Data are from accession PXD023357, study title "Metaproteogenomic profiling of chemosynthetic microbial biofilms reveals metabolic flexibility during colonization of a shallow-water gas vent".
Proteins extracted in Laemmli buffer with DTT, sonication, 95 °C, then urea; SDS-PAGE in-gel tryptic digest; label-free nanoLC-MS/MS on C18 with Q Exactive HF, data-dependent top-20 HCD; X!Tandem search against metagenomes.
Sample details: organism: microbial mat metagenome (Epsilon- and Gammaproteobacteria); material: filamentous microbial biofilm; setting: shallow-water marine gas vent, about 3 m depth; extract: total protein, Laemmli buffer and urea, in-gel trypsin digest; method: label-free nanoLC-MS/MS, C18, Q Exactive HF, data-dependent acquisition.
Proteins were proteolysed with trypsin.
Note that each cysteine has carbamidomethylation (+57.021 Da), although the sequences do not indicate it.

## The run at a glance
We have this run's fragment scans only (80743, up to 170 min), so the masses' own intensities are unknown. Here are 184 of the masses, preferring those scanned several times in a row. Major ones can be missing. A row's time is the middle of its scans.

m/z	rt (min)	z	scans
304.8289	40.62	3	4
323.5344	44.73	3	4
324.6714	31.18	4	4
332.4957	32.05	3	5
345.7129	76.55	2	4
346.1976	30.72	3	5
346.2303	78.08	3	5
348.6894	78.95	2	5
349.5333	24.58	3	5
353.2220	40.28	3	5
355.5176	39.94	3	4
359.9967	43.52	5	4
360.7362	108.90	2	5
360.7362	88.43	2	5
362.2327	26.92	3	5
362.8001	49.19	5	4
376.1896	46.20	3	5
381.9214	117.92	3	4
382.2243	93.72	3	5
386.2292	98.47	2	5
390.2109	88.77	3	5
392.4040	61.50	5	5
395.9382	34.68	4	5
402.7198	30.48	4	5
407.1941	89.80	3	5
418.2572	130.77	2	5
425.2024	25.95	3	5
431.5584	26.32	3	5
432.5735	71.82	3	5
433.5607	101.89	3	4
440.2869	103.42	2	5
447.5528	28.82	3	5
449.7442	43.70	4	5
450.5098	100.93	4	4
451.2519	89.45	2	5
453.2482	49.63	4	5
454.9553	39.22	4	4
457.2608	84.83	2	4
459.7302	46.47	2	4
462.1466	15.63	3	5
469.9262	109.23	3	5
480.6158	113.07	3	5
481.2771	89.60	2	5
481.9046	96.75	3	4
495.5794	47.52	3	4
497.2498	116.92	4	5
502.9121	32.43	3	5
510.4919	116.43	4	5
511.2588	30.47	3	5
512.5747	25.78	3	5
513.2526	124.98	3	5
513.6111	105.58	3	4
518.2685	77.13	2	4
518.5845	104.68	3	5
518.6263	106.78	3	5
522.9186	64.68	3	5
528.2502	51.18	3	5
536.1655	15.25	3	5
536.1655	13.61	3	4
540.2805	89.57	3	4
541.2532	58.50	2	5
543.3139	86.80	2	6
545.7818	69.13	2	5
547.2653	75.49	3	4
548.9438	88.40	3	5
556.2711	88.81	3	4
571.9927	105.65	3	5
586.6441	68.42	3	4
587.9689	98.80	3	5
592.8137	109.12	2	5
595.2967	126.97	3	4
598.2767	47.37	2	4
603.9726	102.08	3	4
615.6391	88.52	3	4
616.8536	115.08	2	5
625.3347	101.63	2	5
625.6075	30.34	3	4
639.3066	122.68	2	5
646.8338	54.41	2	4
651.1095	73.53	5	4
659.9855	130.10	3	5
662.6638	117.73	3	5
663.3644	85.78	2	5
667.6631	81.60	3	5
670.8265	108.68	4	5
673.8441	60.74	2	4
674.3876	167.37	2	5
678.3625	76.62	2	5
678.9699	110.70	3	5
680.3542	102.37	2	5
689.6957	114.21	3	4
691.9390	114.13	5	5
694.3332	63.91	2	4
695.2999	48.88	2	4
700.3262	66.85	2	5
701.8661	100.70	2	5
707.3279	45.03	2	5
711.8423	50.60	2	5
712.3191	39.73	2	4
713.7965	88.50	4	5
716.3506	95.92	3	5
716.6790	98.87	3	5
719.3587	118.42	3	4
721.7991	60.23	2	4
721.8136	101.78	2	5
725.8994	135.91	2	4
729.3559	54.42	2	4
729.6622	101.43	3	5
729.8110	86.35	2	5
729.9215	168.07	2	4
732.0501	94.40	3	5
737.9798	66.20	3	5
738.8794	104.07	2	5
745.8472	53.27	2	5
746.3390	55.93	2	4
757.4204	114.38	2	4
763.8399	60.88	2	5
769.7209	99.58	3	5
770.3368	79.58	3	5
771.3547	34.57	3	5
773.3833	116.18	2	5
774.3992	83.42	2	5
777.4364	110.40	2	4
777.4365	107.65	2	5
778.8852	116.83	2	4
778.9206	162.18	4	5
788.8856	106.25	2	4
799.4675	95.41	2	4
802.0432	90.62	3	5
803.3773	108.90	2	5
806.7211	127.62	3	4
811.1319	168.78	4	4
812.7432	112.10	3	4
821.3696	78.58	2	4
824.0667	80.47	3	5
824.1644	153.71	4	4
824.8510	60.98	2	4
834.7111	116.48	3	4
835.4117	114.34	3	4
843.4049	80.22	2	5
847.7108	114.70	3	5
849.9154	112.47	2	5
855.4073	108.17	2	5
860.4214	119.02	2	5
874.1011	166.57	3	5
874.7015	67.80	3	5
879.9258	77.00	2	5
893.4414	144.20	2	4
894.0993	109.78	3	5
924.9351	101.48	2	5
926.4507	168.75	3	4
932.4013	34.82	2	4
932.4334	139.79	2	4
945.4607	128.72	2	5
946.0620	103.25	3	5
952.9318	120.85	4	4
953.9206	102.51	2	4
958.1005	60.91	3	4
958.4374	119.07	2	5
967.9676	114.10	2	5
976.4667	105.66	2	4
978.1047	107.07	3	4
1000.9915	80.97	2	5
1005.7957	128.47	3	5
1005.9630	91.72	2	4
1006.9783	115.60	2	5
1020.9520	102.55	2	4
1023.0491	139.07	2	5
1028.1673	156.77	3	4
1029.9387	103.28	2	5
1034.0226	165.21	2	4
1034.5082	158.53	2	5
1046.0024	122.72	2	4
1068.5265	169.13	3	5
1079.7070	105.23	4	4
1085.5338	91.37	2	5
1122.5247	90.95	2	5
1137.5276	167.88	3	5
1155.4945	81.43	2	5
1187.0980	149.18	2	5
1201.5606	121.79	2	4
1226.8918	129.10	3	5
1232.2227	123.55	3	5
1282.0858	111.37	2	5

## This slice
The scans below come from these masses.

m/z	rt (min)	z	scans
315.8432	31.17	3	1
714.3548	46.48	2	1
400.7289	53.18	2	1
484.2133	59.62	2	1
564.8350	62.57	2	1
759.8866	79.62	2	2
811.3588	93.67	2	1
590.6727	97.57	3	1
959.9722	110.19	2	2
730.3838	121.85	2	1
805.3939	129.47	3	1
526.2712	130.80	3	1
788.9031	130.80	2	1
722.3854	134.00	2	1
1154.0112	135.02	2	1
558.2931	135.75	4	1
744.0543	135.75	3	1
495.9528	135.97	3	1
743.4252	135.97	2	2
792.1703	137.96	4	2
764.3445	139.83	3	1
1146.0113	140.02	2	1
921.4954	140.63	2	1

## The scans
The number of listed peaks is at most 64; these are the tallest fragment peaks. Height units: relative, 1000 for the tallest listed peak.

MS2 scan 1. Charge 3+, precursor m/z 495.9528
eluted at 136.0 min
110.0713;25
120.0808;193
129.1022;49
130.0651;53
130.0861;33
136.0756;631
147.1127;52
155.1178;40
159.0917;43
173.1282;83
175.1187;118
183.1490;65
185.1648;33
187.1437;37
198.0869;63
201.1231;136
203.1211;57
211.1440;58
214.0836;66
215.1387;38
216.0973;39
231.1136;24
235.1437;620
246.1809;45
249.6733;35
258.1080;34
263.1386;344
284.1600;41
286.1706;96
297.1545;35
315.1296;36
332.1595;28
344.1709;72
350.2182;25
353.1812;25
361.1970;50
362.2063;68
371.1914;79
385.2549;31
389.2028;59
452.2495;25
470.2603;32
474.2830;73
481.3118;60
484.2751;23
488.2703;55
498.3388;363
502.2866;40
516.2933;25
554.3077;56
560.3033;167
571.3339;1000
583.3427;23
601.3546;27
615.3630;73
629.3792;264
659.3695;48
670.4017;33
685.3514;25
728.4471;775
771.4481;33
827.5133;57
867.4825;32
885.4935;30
Matches:
1. ISSTLVNTVPLWR - high, 99%
Fragment annotation: 175.12 is y1 | 361.20 is y2 | 474.28 is y3 | 571.33 is y4 | 286.17 is y4²⁺ | 670.40 is y5 | 771.45 is y6 | 885.49 is y7 | 201.12 is b2 | 389.20 is b4 | 502.29 is b5 | 601.35 is b6 | 344.17 is y2-NH3 | 554.31 is y4-NH3 | 867.48 is y7-H2O | 371.19 is b4-H2O | 484.28 is b5-H2O | 583.34 is b6-H2O | 173.13 is a2 | 159.09 is imm W

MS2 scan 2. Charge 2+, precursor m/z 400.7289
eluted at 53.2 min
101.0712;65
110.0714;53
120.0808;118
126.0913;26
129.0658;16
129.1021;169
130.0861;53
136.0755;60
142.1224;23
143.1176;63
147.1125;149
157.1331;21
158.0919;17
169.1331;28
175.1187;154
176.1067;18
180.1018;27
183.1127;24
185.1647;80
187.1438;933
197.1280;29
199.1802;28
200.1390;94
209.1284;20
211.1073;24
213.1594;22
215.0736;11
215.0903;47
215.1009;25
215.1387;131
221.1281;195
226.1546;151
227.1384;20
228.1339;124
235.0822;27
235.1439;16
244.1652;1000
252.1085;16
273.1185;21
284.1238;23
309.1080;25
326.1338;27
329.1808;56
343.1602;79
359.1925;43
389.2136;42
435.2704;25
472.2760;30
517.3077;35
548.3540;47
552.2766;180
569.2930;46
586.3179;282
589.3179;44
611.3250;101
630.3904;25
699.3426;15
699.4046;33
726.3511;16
Matches:
1. TINDLPK - medium, 80%
Fragment annotation: 147.11 is y1 | 244.17 is y2 | 472.28 is y4 | 586.32 is y5 | 699.40 is y6 | 215.14 is b2 | 329.18 is b3 | 129.10 is y1-H2O | 130.09 is y1-NH3 | 226.15 is y2-H2O | 227.14 is y2-NH3 | 569.29 is y5-NH3 | 197.13 is b2-H2O | 187.14 is a2 | 200.14 is int(IN-CO) | 228.13 is int(IN) | 343.16 is int(IND)

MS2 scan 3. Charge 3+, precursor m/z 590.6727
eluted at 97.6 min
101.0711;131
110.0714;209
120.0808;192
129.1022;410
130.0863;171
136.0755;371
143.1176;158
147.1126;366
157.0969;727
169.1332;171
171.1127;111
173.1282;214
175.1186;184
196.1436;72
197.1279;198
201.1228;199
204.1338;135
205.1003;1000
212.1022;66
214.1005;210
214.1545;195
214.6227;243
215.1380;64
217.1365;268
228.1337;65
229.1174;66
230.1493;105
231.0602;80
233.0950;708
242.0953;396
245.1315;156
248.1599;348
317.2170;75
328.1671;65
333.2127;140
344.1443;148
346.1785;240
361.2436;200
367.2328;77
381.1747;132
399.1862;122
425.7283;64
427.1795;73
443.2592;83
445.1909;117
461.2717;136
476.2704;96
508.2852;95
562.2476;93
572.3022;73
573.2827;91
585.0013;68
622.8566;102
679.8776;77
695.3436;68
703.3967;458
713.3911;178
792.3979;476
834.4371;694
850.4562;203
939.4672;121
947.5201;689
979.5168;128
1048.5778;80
Matches:
1. QIGINPVVVHGGGPQIGK - fairly high, 90%
Fragment annotation: 147.11 is y1 | 204.13 is y2 | 317.22 is y3 | 713.39 is y8 | 850.46 is y9 | 425.73 is y9²⁺ | 1048.58 is y11 | 622.86 is y13²⁺ | 679.88 is y14²⁺ | 129.10 is y1-H2O | 130.09 is y1-NH3 | 508.29 is b5-H2O | 101.07 is a1 | 214.15 is a2 | 110.07 is imm H

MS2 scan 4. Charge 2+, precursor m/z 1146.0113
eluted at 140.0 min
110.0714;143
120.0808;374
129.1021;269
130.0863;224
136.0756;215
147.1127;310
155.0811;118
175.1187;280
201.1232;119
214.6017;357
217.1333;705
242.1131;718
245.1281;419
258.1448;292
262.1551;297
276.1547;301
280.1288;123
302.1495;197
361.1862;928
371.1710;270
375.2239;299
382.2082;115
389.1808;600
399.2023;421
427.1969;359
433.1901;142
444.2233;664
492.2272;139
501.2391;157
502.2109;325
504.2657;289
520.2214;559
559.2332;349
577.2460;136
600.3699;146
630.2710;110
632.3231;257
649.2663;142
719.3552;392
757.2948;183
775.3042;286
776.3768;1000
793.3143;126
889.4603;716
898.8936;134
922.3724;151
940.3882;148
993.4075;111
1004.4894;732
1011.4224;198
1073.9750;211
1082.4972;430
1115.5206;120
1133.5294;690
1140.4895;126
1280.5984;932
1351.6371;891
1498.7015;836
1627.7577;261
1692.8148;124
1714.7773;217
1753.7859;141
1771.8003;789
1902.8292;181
Matches:
1. SGPFMGSEFAFEDLGSQEVEK - high, 99%
Fragment annotation: 147.11 is y1 | 276.15 is y2 | 375.22 is y3 | 504.27 is y4 | 632.32 is y5 | 719.36 is y6 | 776.38 is y7 | 889.46 is y8 | 1004.49 is y9 | 1133.53 is y10 | 1280.60 is y11 | 1351.64 is y12 | 1498.70 is y13 | 1627.76 is y14 | 1714.78 is y15 | 1771.80 is y16 | 1902.83 is y17 | 1073.98 is y19²⁺ | 242.11 is b3 | 389.18 is b4 | 520.22 is b5 | 577.25 is b6 | 793.31 is b8 | 940.39 is b9 | 1011.42 is b10 | 129.10 is y1-H2O | 130.09 is y1-NH3 | 258.14 is y2-H2O | 1115.52 is y10-H2O | 1753.79 is y16-H2O | 371.17 is b4-H2O | 502.21 is b5-H2O | 559.23 is b6-H2O | 775.30 is b8-H2O | 922.37 is b9-H2O | 993.41 is b10-H2O | 1140.49 is b11-H2O | 361.19 is a4 | 492.23 is a5 | 155.08 is int(GP) | 217.13 is int(PF-CO) | 245.13 is int(PF) | 302.15 is int(GPF) | 433.19 is int(GPFM) | 649.27 is int(PFMGSE) | 120.08 is imm F

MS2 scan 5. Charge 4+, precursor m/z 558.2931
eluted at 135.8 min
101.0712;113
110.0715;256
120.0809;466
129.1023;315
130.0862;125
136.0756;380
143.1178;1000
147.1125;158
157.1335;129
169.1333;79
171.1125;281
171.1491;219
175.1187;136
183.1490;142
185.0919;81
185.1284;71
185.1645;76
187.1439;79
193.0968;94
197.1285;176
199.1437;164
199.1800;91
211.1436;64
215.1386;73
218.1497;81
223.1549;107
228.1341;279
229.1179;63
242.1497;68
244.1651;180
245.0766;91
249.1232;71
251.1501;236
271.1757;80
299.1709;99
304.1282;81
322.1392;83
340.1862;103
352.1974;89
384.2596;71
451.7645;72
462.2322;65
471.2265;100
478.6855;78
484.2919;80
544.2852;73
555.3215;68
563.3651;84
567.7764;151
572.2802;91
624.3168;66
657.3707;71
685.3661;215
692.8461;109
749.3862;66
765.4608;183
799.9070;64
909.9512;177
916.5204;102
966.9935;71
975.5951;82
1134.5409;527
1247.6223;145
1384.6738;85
Matches:
1. GLGALGYTLHLPDDEDRFLK - high, 99%
Fragment annotation: 147.11 is y1 | 563.37 is y4 | 1134.54 is y9 | 567.78 is y9²⁺ | 1247.62 is y10 | 624.32 is y10²⁺ | 1384.67 is y11 | 692.85 is y11²⁺ | 462.23 is y11³⁺ | 749.39 is y12²⁺ | 799.91 is y13²⁺ | 909.95 is y15²⁺ | 171.11 is b2 | 228.13 is b3 | 299.17 is b4 | 129.10 is y1-H2O | 130.09 is y1-NH3 | 143.12 is a2 | 271.18 is a4 | 157.13 is int(AL-CO) | 183.15 is int(LP-CO) | 185.13 is int(AL) | 187.14 is int(TL-CO) | 197.13 is int(TL-H2O) | 211.14 is int(LP) | 215.14 is int(TL) | 223.15 is int(LH-CO) | 242.15 is int(LGA) | 245.08 is int(DE) | 251.15 is int(LH) | 304.13 is int(GYT-H2O) | 322.14 is int(GYT) | 352.20 is int(TLH) | 110.07 is imm H | 120.08 is imm F | 136.08 is imm Y

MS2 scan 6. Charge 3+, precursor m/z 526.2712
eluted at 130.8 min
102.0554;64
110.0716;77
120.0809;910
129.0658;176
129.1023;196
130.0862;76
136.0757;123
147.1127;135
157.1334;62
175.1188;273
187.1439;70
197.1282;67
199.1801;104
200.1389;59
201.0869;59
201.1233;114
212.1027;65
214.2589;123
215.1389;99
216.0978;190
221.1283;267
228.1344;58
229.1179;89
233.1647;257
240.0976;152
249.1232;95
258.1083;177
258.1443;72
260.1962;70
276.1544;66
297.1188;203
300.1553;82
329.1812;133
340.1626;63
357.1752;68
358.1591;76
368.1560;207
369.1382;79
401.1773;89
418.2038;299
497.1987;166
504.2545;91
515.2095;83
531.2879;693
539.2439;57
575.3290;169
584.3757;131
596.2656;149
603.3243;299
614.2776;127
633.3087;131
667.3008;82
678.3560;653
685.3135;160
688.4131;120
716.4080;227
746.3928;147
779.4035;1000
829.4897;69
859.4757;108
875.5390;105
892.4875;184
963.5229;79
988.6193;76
Matches:
1. EQGAEVAITFLNER - high, 99%
Fragment annotation: 175.12 is y1 | 418.20 is y3 | 531.29 is y4 | 678.36 is y5 | 779.40 is y6 | 892.49 is y7 | 963.52 is y8 | 258.11 is b2 | 515.21 is b5 | 614.28 is b6 | 685.31 is b7 | 401.18 is y3-NH3 | 240.10 is b2-H2O | 297.12 is b3-H2O | 368.16 is b4-H2O | 369.14 is b4-NH3 | 497.20 is b5-H2O | 596.27 is b6-H2O | 667.30 is b7-H2O | 102.06 is a1 | 129.07 is int(GA) | 187.14 is int(IT-CO) | 197.13 is int(IT-H2O) | 200.14 is int(LN-CO) | 201.09 is int(AE) | 201.12 is int(EV-CO) | 215.14 is int(IT) | 221.13 is int(TF-CO) | 228.13 is int(LN) | 229.12 is int(EV) | 249.12 is int(TF) | 300.16 is int(AEV) | 357.18 is int(LNE) | 120.08 is imm F

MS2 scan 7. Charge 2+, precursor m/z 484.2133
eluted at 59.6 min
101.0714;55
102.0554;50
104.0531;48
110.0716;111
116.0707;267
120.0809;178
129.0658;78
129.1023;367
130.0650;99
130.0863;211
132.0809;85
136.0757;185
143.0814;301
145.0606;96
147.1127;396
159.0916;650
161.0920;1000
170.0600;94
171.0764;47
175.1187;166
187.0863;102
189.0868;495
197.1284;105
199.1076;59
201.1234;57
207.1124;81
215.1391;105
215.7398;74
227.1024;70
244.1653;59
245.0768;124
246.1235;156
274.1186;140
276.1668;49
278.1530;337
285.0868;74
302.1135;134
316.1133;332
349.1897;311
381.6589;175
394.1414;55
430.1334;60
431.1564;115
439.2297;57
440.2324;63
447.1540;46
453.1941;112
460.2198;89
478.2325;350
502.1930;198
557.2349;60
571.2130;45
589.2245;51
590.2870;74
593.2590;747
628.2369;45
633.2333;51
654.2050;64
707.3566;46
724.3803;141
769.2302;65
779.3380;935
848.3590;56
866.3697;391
Matches: unassigned

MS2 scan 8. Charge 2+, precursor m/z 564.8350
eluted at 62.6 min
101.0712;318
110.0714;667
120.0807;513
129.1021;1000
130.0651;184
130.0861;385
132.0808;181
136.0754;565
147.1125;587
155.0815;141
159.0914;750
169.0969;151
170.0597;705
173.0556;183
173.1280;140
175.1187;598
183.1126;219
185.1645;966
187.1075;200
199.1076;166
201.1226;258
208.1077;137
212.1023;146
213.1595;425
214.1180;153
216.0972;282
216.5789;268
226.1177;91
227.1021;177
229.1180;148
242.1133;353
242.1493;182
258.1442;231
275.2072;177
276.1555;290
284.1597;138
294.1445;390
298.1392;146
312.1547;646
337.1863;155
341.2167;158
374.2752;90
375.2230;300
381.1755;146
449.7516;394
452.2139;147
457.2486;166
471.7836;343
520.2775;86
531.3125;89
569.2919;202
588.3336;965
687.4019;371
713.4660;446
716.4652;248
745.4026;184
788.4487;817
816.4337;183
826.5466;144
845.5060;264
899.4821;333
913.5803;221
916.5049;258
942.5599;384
Matches:
1. VLQTVGGVVEK - high, 99%
Fragment annotation: 147.11 is y1 | 276.16 is y2 | 375.22 is y3 | 531.31 is y5 | 588.33 is y6 | 687.40 is y7 | 788.45 is y8 | 916.50 is y9 | 213.16 is b2 | 341.22 is b3 | 129.10 is y1-H2O | 130.09 is y1-NH3 | 258.14 is y2-H2O | 899.48 is y9-NH3 | 449.75 is y9-H2O²⁺ | 185.16 is a2 | 214.12 is int(VGG) | 101.07 is imm Q

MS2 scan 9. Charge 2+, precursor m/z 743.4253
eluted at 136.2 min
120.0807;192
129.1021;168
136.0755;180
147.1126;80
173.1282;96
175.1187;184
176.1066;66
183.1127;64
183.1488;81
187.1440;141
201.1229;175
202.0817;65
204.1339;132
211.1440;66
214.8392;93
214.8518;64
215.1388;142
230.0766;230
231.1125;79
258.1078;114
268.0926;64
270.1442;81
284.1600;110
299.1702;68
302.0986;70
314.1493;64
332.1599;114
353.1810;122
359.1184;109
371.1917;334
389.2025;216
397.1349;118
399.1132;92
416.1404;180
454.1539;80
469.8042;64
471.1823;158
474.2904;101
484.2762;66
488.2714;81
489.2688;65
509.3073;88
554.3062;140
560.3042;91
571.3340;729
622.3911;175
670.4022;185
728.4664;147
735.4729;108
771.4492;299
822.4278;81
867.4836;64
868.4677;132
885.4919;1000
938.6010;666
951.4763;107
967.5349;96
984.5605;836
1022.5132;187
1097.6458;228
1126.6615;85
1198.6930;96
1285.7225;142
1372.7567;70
Same neutral mass as scan 1, in a different charge state and at about the same time. The peaks in common include scan 1's b2, b4, y1, y4, y5, y6 and y7.
Matches:
1. ISSTLVNTVPLWR - high, 99%
Fragment annotation: 175.12 is y1 | 571.33 is y4 | 670.40 is y5 | 771.45 is y6 | 885.49 is y7 | 984.56 is y8 | 1097.65 is y9 | 1198.69 is y10 | 1285.72 is y11 | 1372.76 is y12 | 201.12 is b2 | 389.20 is b4 | 554.31 is y4-NH3 | 867.48 is y7-H2O | 868.47 is y7-NH3 | 967.53 is y8-NH3 | 183.11 is b2-H2O | 270.14 is b3-H2O | 371.19 is b4-H2O | 484.28 is b5-H2O | 173.13 is a2 | 183.15 is int(PL-CO) | 187.14 is int(TL-CO) | 211.14 is int(PL) | 215.14 is int(TL)

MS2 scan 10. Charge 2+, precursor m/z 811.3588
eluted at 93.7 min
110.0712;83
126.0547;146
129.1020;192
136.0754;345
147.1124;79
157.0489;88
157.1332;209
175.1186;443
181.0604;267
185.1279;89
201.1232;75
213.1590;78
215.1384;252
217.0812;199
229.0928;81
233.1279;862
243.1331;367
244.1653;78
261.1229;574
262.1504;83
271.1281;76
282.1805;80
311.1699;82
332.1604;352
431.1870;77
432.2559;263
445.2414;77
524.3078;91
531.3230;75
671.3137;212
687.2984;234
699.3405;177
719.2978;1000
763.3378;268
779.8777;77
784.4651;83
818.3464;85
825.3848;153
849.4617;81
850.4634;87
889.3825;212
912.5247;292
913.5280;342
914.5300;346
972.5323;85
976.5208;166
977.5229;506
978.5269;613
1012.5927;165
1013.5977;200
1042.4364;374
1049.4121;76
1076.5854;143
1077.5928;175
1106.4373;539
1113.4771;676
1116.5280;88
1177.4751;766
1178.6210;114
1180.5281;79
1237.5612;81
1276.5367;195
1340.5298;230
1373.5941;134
Matches:
1. LAPYAGCAM(+15.99)GEYFR - fairly high, 85%
2. IAPYAGCAM(+15.99)GEYFR - very low, 15%
The sequence fits with Ile and with Leu.
Fragment annotation, assuming the first: 175.12 is y1 | 671.31 is y5 | 818.35 is y6 | 889.38 is y7 | 1049.41 is y8 | 1106.44 is y9 | 1177.48 is y10 | 1340.53 is y11 | 719.30 is y12²⁺ | 185.13 is b2 | 282.18 is b3 | 445.24 is b4 | 825.38 is y7-CH4SO | 1042.44 is y9-CH4SO | 1113.48 is y10-CH4SO | 1276.54 is y11-CH4SO | 1373.59 is y12-CH4SO | 687.30 is y12-CH4SO²⁺ | 157.13 is a2 | 332.16 is int(APY) | 136.08 is imm Y

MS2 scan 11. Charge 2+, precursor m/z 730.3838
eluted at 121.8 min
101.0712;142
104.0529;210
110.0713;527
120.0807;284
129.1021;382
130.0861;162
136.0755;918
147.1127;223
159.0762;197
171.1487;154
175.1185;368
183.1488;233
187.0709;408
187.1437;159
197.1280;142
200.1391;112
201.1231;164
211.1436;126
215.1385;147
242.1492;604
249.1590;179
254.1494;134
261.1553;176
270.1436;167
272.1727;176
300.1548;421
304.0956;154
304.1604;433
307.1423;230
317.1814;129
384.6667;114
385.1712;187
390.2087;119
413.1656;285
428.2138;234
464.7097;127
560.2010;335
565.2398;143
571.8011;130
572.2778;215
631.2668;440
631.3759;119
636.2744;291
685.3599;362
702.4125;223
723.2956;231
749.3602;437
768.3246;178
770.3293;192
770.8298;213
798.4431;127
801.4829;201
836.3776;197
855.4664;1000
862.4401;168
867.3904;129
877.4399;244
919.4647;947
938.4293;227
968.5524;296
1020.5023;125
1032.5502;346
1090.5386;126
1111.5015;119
Matches:
1. GELQIGILAENM(+15.99)R - high, 99%
Fragment annotation: 175.12 is y1 | 565.24 is y4 | 636.27 is y5 | 749.36 is y6 | 862.44 is y7 | 919.46 is y8 | 1032.55 is y9 | 187.07 is b2 | 300.15 is b3 | 428.21 is b4 | 572.28 is y5-CH4SO | 685.36 is y6-CH4SO | 798.44 is y7-CH4SO | 855.47 is y8-CH4SO | 968.55 is y9-CH4SO | 571.80 is y10-H2O²⁺ | 159.08 is a2 | 101.07 is imm Q | 104.05 is imm M

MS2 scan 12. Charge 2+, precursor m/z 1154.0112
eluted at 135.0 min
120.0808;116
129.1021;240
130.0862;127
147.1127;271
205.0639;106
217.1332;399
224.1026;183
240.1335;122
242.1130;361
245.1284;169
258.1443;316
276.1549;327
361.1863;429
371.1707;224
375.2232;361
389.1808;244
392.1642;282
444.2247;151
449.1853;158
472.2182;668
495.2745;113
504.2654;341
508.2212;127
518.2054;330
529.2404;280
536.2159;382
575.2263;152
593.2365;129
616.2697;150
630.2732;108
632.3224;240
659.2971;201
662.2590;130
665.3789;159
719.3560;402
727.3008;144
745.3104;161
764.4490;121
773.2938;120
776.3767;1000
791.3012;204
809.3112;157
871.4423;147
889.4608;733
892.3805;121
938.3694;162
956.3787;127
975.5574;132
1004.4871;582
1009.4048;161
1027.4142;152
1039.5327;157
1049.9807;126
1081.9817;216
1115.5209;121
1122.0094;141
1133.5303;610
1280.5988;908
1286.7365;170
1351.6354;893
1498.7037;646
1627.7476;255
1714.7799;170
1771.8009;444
Compared with scan 4, the neutral mass is about 16.00 Da heavier. Shared peaks include scan 4's y9, y10, y11, y12, y13, y14, y15 and y16. Moved by the same mass: that scan's b5 to 536.22, b6 to 593.24, b8 to 809.31, b9 to 956.38, b10 to 1027.41.
Matches:
1. SGPFM(+15.99)GSEFAFEDLGSQEVEK - high, 99%
Fragment annotation: 147.11 is y1 | 276.15 is y2 | 375.22 is y3 | 504.27 is y4 | 632.32 is y5 | 719.36 is y6 | 776.38 is y7 | 889.46 is y8 | 1004.49 is y9 | 1133.53 is y10 | 1280.60 is y11 | 1351.64 is y12 | 1498.70 is y13 | 1627.75 is y14 | 1714.78 is y15 | 1771.80 is y16 | 1081.98 is y19²⁺ | 242.11 is b3 | 389.18 is b4 | 536.22 is b5 | 593.24 is b6 | 809.31 is b8 | 956.38 is b9 | 1027.41 is b10 | 129.10 is y1-H2O | 130.09 is y1-NH3 | 258.14 is y2-H2O | 871.44 is y8-H2O | 1115.52 is y10-H2O | 1049.98 is y19-CH4SO²⁺ | 224.10 is b3-H2O | 371.17 is b4-H2O | 472.22 is b5-CH4SO | 518.21 is b5-H2O | 529.24 is b6-CH4SO | 575.23 is b6-H2O | 616.27 is b7-CH4SO | 662.26 is b7-H2O | 745.31 is b8-CH4SO | 791.30 is b8-H2O | 892.38 is b9-CH4SO | 938.37 is b9-H2O | 1009.40 is b10-H2O | 361.19 is a4 | 508.22 is a5 | 1122.01 is prec-CH4SO²⁺ | 205.06 is int(M(+15.99)G) | 217.13 is int(PF-CO) | 245.13 is int(PF) | 392.16 is int(PFM(+15.99)) | 449.19 is int(GPFM(+15.99)) | 120.08 is imm F

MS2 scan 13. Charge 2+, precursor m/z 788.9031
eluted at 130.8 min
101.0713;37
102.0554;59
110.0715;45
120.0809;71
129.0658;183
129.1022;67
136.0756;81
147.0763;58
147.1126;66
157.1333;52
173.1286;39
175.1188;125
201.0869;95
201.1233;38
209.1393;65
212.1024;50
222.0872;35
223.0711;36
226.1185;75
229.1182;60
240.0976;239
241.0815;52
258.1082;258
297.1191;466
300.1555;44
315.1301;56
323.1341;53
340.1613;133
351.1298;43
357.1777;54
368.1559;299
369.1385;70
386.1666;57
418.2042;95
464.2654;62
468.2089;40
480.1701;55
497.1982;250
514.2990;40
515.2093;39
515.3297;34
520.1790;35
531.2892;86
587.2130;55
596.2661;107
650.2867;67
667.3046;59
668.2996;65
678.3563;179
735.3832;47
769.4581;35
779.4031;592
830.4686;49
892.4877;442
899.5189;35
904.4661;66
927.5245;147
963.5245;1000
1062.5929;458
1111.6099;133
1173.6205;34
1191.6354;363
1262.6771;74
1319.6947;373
The same neutral mass as scan 6, at another charge and at about the same time. The peaks in common include scan 6's b5, y1, y3, y4, y5, y6, y7 and y8.
Matches:
1. EQGAEVAITFLNER - high, 99%
Fragment annotation: 175.12 is y1 | 418.20 is y3 | 531.29 is y4 | 678.36 is y5 | 779.40 is y6 | 892.49 is y7 | 963.52 is y8 | 1062.59 is y9 | 1191.64 is y10 | 1262.68 is y11 | 1319.69 is y12 | 258.11 is b2 | 315.13 is b3 | 386.17 is b4 | 515.21 is b5 | 1173.62 is y10-H2O | 240.10 is b2-H2O | 241.08 is b2-NH3 | 297.12 is b3-H2O | 368.16 is b4-H2O | 369.14 is b4-NH3 | 497.20 is b5-H2O | 596.27 is b6-H2O | 667.30 is b7-H2O | 102.06 is a1 | 129.07 is int(GA) | 201.09 is int(AE) | 201.12 is int(EV-CO) | 229.12 is int(EV) | 300.16 is int(AEV) | 357.18 is int(LNE) | 101.07 is imm Q | 120.08 is imm F

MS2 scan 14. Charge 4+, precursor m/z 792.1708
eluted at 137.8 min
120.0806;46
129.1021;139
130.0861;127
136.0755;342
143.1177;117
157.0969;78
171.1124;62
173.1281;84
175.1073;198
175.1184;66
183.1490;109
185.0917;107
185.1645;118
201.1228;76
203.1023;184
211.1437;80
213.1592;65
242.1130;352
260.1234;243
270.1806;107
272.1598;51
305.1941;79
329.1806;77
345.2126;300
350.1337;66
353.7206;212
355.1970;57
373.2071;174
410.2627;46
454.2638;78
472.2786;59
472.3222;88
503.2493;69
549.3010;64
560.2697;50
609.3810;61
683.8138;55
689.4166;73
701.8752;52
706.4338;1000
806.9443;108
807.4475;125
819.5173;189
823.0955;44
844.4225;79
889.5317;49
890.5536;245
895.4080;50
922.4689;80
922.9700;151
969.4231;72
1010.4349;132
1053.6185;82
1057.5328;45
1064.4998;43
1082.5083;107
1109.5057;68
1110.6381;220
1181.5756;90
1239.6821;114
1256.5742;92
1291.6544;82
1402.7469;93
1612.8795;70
Matches: not identified

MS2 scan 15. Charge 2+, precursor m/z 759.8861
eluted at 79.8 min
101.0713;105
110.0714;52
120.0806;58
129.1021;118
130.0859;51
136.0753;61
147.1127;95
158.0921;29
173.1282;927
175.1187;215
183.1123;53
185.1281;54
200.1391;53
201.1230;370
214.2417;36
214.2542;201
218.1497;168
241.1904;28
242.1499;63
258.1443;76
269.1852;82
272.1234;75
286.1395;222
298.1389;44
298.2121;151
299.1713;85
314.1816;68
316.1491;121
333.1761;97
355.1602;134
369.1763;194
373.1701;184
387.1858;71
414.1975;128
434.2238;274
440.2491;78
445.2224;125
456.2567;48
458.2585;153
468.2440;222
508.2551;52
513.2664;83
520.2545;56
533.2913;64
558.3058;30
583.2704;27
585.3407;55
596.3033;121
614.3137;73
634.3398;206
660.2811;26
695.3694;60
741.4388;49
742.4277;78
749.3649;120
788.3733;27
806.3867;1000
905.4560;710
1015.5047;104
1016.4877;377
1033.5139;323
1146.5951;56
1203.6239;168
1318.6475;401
Matches:
1. TVDGLQVGDTVTDAK - high, 99%
Fragment annotation: 147.11 is y1 | 218.15 is y2 | 333.18 is y3 | 434.22 is y4 | 533.29 is y5 | 634.34 is y6 | 749.36 is y7 | 806.39 is y8 | 905.46 is y9 | 1033.51 is y10 | 1146.60 is y11 | 1203.62 is y12 | 1318.65 is y13 | 201.12 is b2 | 316.15 is b3 | 373.17 is b4 | 614.31 is b6 | 129.10 is y1-H2O | 130.09 is y1-NH3 | 200.14 is y2-H2O | 788.37 is y8-H2O | 1015.50 is y10-H2O | 1016.49 is y10-NH3 | 508.26 is y10-H2O²⁺ | 183.11 is b2-H2O | 298.14 is b3-H2O | 355.16 is b4-H2O | 468.24 is b5-H2O | 596.30 is b6-H2O | 695.37 is b7-H2O | 173.13 is a2 | 242.15 is int(LQ) | 272.12 is int(VDG) | 286.14 is int(DGL) | 299.17 is int(GLQ) | 387.19 is int(VTDA) | 414.20 is int(DGLQ) | 101.07 is imm Q

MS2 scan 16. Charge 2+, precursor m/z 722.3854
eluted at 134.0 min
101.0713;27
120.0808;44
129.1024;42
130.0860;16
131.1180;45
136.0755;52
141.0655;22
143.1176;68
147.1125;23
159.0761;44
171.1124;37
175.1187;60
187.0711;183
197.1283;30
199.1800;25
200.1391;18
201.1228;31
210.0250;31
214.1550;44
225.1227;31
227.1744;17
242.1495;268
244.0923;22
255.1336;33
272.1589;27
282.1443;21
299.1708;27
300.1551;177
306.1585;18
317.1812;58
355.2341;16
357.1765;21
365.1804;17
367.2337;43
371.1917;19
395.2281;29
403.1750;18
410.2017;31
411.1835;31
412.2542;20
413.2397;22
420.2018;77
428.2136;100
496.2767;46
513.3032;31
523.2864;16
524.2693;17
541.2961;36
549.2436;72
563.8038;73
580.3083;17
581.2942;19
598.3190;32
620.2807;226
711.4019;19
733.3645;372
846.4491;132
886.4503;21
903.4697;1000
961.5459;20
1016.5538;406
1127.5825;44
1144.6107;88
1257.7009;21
Against scan 11, this peptide measures about 16.00 Da lighter. The peaks in common include scan 11's b2, b3, b4 and y1. Shifted by that mass: that scan's y4 to 549.24, y5 to 620.28, y6 to 733.36, y7 to 846.45, y8 to 903.47.
Matches:
1. GELQIGILAENMR - high, 99%
Fragment annotation: 175.12 is y1 | 306.16 is y2 | 420.20 is y3 | 549.24 is y4 | 620.28 is y5 | 733.36 is y6 | 846.45 is y7 | 903.47 is y8 | 1016.55 is y9 | 1144.61 is y10 | 1257.70 is y11 | 187.07 is b2 | 300.16 is b3 | 428.21 is b4 | 541.30 is b5 | 598.32 is b6 | 711.40 is b7 | 403.18 is y3-NH3 | 886.45 is y8-NH3 | 1127.58 is y10-NH3 | 563.80 is y10-H2O²⁺ | 282.14 is b3-H2O | 410.20 is b4-H2O | 411.18 is b4-NH3 | 523.29 is b5-H2O | 524.27 is b5-NH3 | 580.31 is b6-H2O | 581.29 is b6-NH3 | 159.08 is a2 | 272.16 is a3 | 513.30 is a5 | 143.12 is int(IG-CO) | 171.11 is int(IG) | 199.18 is int(IL-CO) | 214.16 is int(LQ-CO) | 227.17 is int(IL) | 242.15 is int(LQ) | 244.09 is int(EN) | 299.17 is int(QIG) | 355.23 is int(LQI) | 371.19 is int(ELQ) | 412.25 is int(LQIG) | 101.07 is imm Q

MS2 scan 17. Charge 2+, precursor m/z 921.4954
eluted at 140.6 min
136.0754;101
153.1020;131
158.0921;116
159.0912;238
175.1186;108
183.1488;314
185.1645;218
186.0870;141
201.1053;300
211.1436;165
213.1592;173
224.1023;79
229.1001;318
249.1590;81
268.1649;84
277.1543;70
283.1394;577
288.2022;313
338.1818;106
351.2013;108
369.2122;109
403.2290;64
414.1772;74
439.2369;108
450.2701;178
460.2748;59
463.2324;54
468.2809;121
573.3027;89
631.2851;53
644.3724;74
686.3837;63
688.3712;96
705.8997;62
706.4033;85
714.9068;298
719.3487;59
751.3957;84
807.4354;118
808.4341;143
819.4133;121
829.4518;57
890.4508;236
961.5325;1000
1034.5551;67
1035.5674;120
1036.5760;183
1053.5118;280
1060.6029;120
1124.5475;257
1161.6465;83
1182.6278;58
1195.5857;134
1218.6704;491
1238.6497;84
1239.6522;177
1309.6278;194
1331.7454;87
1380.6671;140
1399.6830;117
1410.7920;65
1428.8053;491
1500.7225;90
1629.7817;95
Matches:
1. NAPMPIGTVPIYQALEK - high, 99%
Fragment annotation: 460.27 is y4 | 751.40 is y6 | 961.53 is y8 | 1060.60 is y9 | 1161.65 is y10 | 1218.67 is y11 | 1331.75 is y12 | 1428.81 is y13 | 714.91 is y13²⁺ | 186.09 is b2 | 283.14 is b3 | 414.18 is b4 | 1410.79 is y13-H2O | 705.90 is y13-H2O²⁺ | 158.09 is a2 | 268.16 is int(PIG) | 369.21 is int(PIGT) | 439.24 is int(PMPI) | 468.28 is int(PIGTV) | 573.30 is int(PIYQA) | 686.38 is int(PIYQAL) | 136.08 is imm Y | 706.40 is y13-H2O²⁺ iso1

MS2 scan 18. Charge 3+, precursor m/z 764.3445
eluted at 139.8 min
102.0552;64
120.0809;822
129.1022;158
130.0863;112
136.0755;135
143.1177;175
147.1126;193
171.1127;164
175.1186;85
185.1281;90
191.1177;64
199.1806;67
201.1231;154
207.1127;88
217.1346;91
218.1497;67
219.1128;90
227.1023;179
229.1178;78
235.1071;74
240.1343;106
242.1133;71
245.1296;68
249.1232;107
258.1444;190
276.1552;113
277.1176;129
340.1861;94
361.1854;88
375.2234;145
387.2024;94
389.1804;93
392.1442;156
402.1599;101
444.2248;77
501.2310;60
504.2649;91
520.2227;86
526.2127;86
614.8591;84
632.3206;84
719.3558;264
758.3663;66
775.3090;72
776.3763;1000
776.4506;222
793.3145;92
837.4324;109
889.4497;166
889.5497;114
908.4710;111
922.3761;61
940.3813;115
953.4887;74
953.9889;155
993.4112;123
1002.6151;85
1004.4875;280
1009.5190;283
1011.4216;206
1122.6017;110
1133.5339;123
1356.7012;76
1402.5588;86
Same neutral mass as scan 4, at another charge and at about the same time. The peaks in common include that scan's y2, y3, y4, y5, y6, y7, y9 and y10.
Matches:
1. SGPFMGSEFAFEDLGSQEVEK - high, 99%
Fragment annotation: 147.11 is y1 | 276.16 is y2 | 375.22 is y3 | 504.26 is y4 | 632.32 is y5 | 719.36 is y6 | 776.38 is y7 | 1004.49 is y9 | 1133.53 is y10 | 242.11 is b3 | 389.18 is b4 | 520.22 is b5 | 793.31 is b8 | 940.38 is b9 | 1011.42 is b10 | 1402.56 is b13 | 129.10 is y1-H2O | 130.09 is y1-NH3 | 258.14 is y2-H2O | 758.37 is y7-H2O | 775.31 is b8-H2O | 922.38 is b9-H2O | 993.41 is b10-H2O | 361.19 is a4 | 143.12 is int(LG-CO) | 171.11 is int(LG) | 191.12 is int(FA-CO) | 201.12 is int(DL-CO) | 217.13 is int(PF-CO) | 219.11 is int(FA) | 229.12 is int(DL) | 245.13 is int(PF) | 249.12 is int(EF-CO) | 277.12 is int(EF) | 392.14 is int(FED) | 402.16 is int(GSQE) | 102.06 is imm E | 120.08 is imm F

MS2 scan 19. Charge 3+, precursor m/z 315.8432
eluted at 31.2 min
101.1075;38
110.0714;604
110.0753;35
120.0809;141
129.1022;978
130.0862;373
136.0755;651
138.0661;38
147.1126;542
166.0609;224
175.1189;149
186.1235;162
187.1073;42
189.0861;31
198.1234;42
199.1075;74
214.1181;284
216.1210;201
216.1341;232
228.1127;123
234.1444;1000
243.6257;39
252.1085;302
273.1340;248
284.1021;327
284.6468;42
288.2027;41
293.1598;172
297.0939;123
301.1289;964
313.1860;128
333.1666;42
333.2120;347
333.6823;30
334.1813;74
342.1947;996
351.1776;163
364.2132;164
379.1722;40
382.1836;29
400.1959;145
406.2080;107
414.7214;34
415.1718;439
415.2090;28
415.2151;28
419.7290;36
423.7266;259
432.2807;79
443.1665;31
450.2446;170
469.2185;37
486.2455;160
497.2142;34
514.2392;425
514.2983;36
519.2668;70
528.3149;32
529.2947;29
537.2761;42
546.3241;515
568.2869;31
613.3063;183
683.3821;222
Matches:
1. VYHNVVSK - high, 99%
Fragment annotation: 147.11 is y1 | 234.14 is y2 | 333.21 is y3 | 432.28 is y4 | 546.32 is y5 | 683.38 is y6 | 342.19 is y6²⁺ | 423.73 is y7²⁺ | 400.20 is b3 | 514.24 is b4 | 613.31 is b5 | 129.10 is y1-H2O | 130.09 is y1-NH3 | 216.13 is y2-H2O | 528.31 is y5-H2O | 529.29 is y5-NH3 | 333.68 is y6-NH3²⁺ | 414.72 is y7-H2O²⁺ | 415.22 is y7-NH3²⁺ | 382.18 is b3-H2O | 497.21 is b4-NH3 | 486.25 is a4 | 186.12 is int(NV-CO) | 187.11 is int(VS) | 214.12 is int(NV) | 252.11 is int(HN) | 273.13 is int(YH-CO) | 301.13 is int(YH) | 313.19 is int(NVV) | 351.18 is int(HNV) | 415.17 is int(YHN) | 450.24 is int(HNVV) | 101.11 is imm K | 110.07 is imm H | 136.08 is imm Y

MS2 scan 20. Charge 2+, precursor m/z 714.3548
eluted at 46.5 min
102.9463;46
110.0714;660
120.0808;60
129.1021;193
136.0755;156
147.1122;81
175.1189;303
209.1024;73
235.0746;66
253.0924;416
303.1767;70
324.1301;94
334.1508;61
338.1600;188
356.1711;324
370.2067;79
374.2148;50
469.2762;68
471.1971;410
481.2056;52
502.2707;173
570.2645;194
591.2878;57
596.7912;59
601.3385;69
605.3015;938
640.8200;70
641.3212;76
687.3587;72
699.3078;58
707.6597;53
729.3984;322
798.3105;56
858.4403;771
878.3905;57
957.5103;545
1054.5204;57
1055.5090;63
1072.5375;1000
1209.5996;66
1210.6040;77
Matches: no reliable match

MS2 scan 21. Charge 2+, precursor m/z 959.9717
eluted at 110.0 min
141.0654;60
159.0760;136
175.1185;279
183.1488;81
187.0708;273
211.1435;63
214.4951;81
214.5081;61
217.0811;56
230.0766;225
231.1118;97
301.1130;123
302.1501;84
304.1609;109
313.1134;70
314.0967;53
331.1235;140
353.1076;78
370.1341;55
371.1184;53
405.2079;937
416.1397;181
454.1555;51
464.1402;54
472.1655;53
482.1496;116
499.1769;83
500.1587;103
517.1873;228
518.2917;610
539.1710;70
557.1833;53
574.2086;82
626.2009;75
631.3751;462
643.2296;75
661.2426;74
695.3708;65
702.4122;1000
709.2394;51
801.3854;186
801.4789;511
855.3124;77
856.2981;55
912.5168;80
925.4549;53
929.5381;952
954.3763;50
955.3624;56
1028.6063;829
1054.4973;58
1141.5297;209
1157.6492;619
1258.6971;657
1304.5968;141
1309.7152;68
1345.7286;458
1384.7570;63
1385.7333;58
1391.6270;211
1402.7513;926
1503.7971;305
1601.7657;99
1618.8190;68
Matches:
1. GENDTGSTEVQVALITER - high, 98%
Fragment annotation: 175.12 is y1 | 304.16 is y2 | 405.21 is y3 | 518.29 is y4 | 631.38 is y5 | 702.41 is y6 | 801.48 is y7 | 929.54 is y8 | 1028.61 is y9 | 1157.65 is y10 | 1258.70 is y11 | 1345.73 is y12 | 1402.75 is y13 | 1503.80 is y14 | 1618.82 is y15 | 187.07 is b2 | 301.11 is b3 | 416.14 is b4 | 517.19 is b5 | 574.21 is b6 | 661.24 is b7 | 912.52 is y8-NH3 | 1385.73 is y13-NH3 | 499.18 is b5-H2O | 500.16 is b5-NH3 | 557.18 is b6-NH3 | 643.23 is b7-H2O | 159.08 is a2 | 217.08 is int(DT) | 230.08 is int(ND) | 313.11 is int(NDT-H2O) | 331.12 is int(NDT)

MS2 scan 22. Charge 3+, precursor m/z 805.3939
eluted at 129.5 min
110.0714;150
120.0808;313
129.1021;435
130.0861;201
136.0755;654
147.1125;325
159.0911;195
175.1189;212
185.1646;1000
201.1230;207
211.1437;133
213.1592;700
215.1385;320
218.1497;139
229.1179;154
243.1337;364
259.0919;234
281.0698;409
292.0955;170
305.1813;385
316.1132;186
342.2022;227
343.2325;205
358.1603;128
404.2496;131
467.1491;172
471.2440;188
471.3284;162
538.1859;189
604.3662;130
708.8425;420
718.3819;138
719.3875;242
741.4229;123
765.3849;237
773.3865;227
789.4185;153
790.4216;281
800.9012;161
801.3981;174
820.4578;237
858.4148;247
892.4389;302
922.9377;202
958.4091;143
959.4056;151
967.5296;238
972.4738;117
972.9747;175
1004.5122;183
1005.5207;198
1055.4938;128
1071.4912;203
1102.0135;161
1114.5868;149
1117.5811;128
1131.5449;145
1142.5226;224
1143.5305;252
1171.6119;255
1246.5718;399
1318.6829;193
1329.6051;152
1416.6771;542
Matches:
1. VLEEVEDAIGLDCTEHSLVSAK - low, 50%
2. VLEEVEDAIGIDCTEHSLVSAK - low, 50%
The sequence fits with Ile and with Leu.
Fragment annotation, assuming the first: 147.11 is y1 | 218.15 is y2 | 305.18 is y3 | 404.25 is y4 | 604.37 is y6 | 741.42 is y7 | 1131.54 is y10 | 1246.57 is y11 | 1416.68 is y13 | 708.84 is y13²⁺ | 765.38 is y14²⁺ | 800.90 is y15²⁺ | 858.41 is y16²⁺ | 922.94 is y17²⁺ | 972.47 is y18²⁺ | 213.16 is b2 | 342.20 is b3 | 471.24 is b4 | 1055.49 is b19²⁺ | 129.10 is y1-H2O | 130.09 is y1-NH3 | 201.12 is y2-NH3 | 185.16 is a2 | 215.14 is int(LE-CO) | 229.12 is int(EV) | 243.13 is int(LE) | 259.09 is int(EE) | 316.11 is int(EDA) | 358.16 is int(EEV) | 110.07 is imm H | 801.40 is y15²⁺ iso1 | 972.97 is y18²⁺ iso1

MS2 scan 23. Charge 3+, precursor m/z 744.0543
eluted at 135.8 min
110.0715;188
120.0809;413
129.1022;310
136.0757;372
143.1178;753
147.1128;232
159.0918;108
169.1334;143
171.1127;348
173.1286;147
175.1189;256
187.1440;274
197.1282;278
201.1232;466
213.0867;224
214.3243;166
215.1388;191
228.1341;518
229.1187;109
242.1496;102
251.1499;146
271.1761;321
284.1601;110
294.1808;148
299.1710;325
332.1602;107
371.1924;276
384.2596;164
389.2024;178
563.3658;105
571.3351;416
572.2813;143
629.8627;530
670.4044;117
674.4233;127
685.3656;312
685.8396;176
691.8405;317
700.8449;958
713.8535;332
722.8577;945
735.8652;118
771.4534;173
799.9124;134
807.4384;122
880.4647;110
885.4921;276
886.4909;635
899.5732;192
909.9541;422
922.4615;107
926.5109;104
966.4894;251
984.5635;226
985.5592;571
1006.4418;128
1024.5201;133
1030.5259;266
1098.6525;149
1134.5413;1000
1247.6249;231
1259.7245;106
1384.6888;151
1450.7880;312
The same neutral mass as scan 5, in a different charge state and at about the same time. Shared peaks include scan 5's b4, y1, y4, y9, y10, y11, y13²⁺ and y15²⁺.
Matches:
1. GLGALGYTLHLPDDEDRFLK - high, 99%
Fragment annotation: 147.11 is y1 | 563.37 is y4 | 807.44 is y6 | 922.46 is y7 | 1134.54 is y9 | 1247.62 is y10 | 1384.69 is y11 | 799.91 is y13²⁺ | 909.95 is y15²⁺ | 966.49 is y16²⁺ | 1030.53 is y18²⁺ | 171.11 is b2 | 228.13 is b3 | 299.17 is b4 | 129.10 is y1-H2O | 143.12 is a2 | 271.18 is a4 | 242.15 is int(LGA) | 110.07 is imm H | 120.08 is imm F | 136.08 is imm Y
Another precursor seems to contribute: ISSTLVNTVPLWR [z=2] - 175.12 is y1 | 201.12 is b2 | 389.20 is b4 | 571.34 is y4 | 670.40 is y5 | 771.45 is y6 | 885.49 is y7 | 984.56 is y8

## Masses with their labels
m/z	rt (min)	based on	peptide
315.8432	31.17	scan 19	VYHNVVSK
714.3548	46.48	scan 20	unlabelled
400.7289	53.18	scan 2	TINDLPK (uncertain)
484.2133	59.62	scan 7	unlabelled
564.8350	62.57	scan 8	VLQTVGGVVEK
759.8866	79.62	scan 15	TVDGLQVGDTVTDAK
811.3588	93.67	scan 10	LAPYAGCAM(+15.99)GEYFR
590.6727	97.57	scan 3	QIGINPVVVHGGGPQIGK
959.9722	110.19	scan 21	GENDTGSTEVQVALITER
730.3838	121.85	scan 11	GELQIGILAENM(+15.99)R
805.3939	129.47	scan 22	VLEEVEDAIGLDCTEHSLVSAK (I or L uncertain)
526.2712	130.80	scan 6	EQGAEVAITFLNER
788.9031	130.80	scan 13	EQGAEVAITFLNER
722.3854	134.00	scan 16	GELQIGILAENMR
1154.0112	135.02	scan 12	SGPFM(+15.99)GSEFAFEDLGSQEVEK
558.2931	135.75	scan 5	GLGALGYTLHLPDDEDRFLK
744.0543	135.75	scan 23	GLGALGYTLHLPDDEDRFLK
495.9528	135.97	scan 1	ISSTLVNTVPLWR
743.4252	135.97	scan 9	ISSTLVNTVPLWR
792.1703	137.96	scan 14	unlabelled
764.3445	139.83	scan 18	SGPFMGSEFAFEDLGSQEVEK
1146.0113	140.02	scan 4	SGPFMGSEFAFEDLGSQEVEK
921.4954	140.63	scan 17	NAPMPIGTVPIYQALEK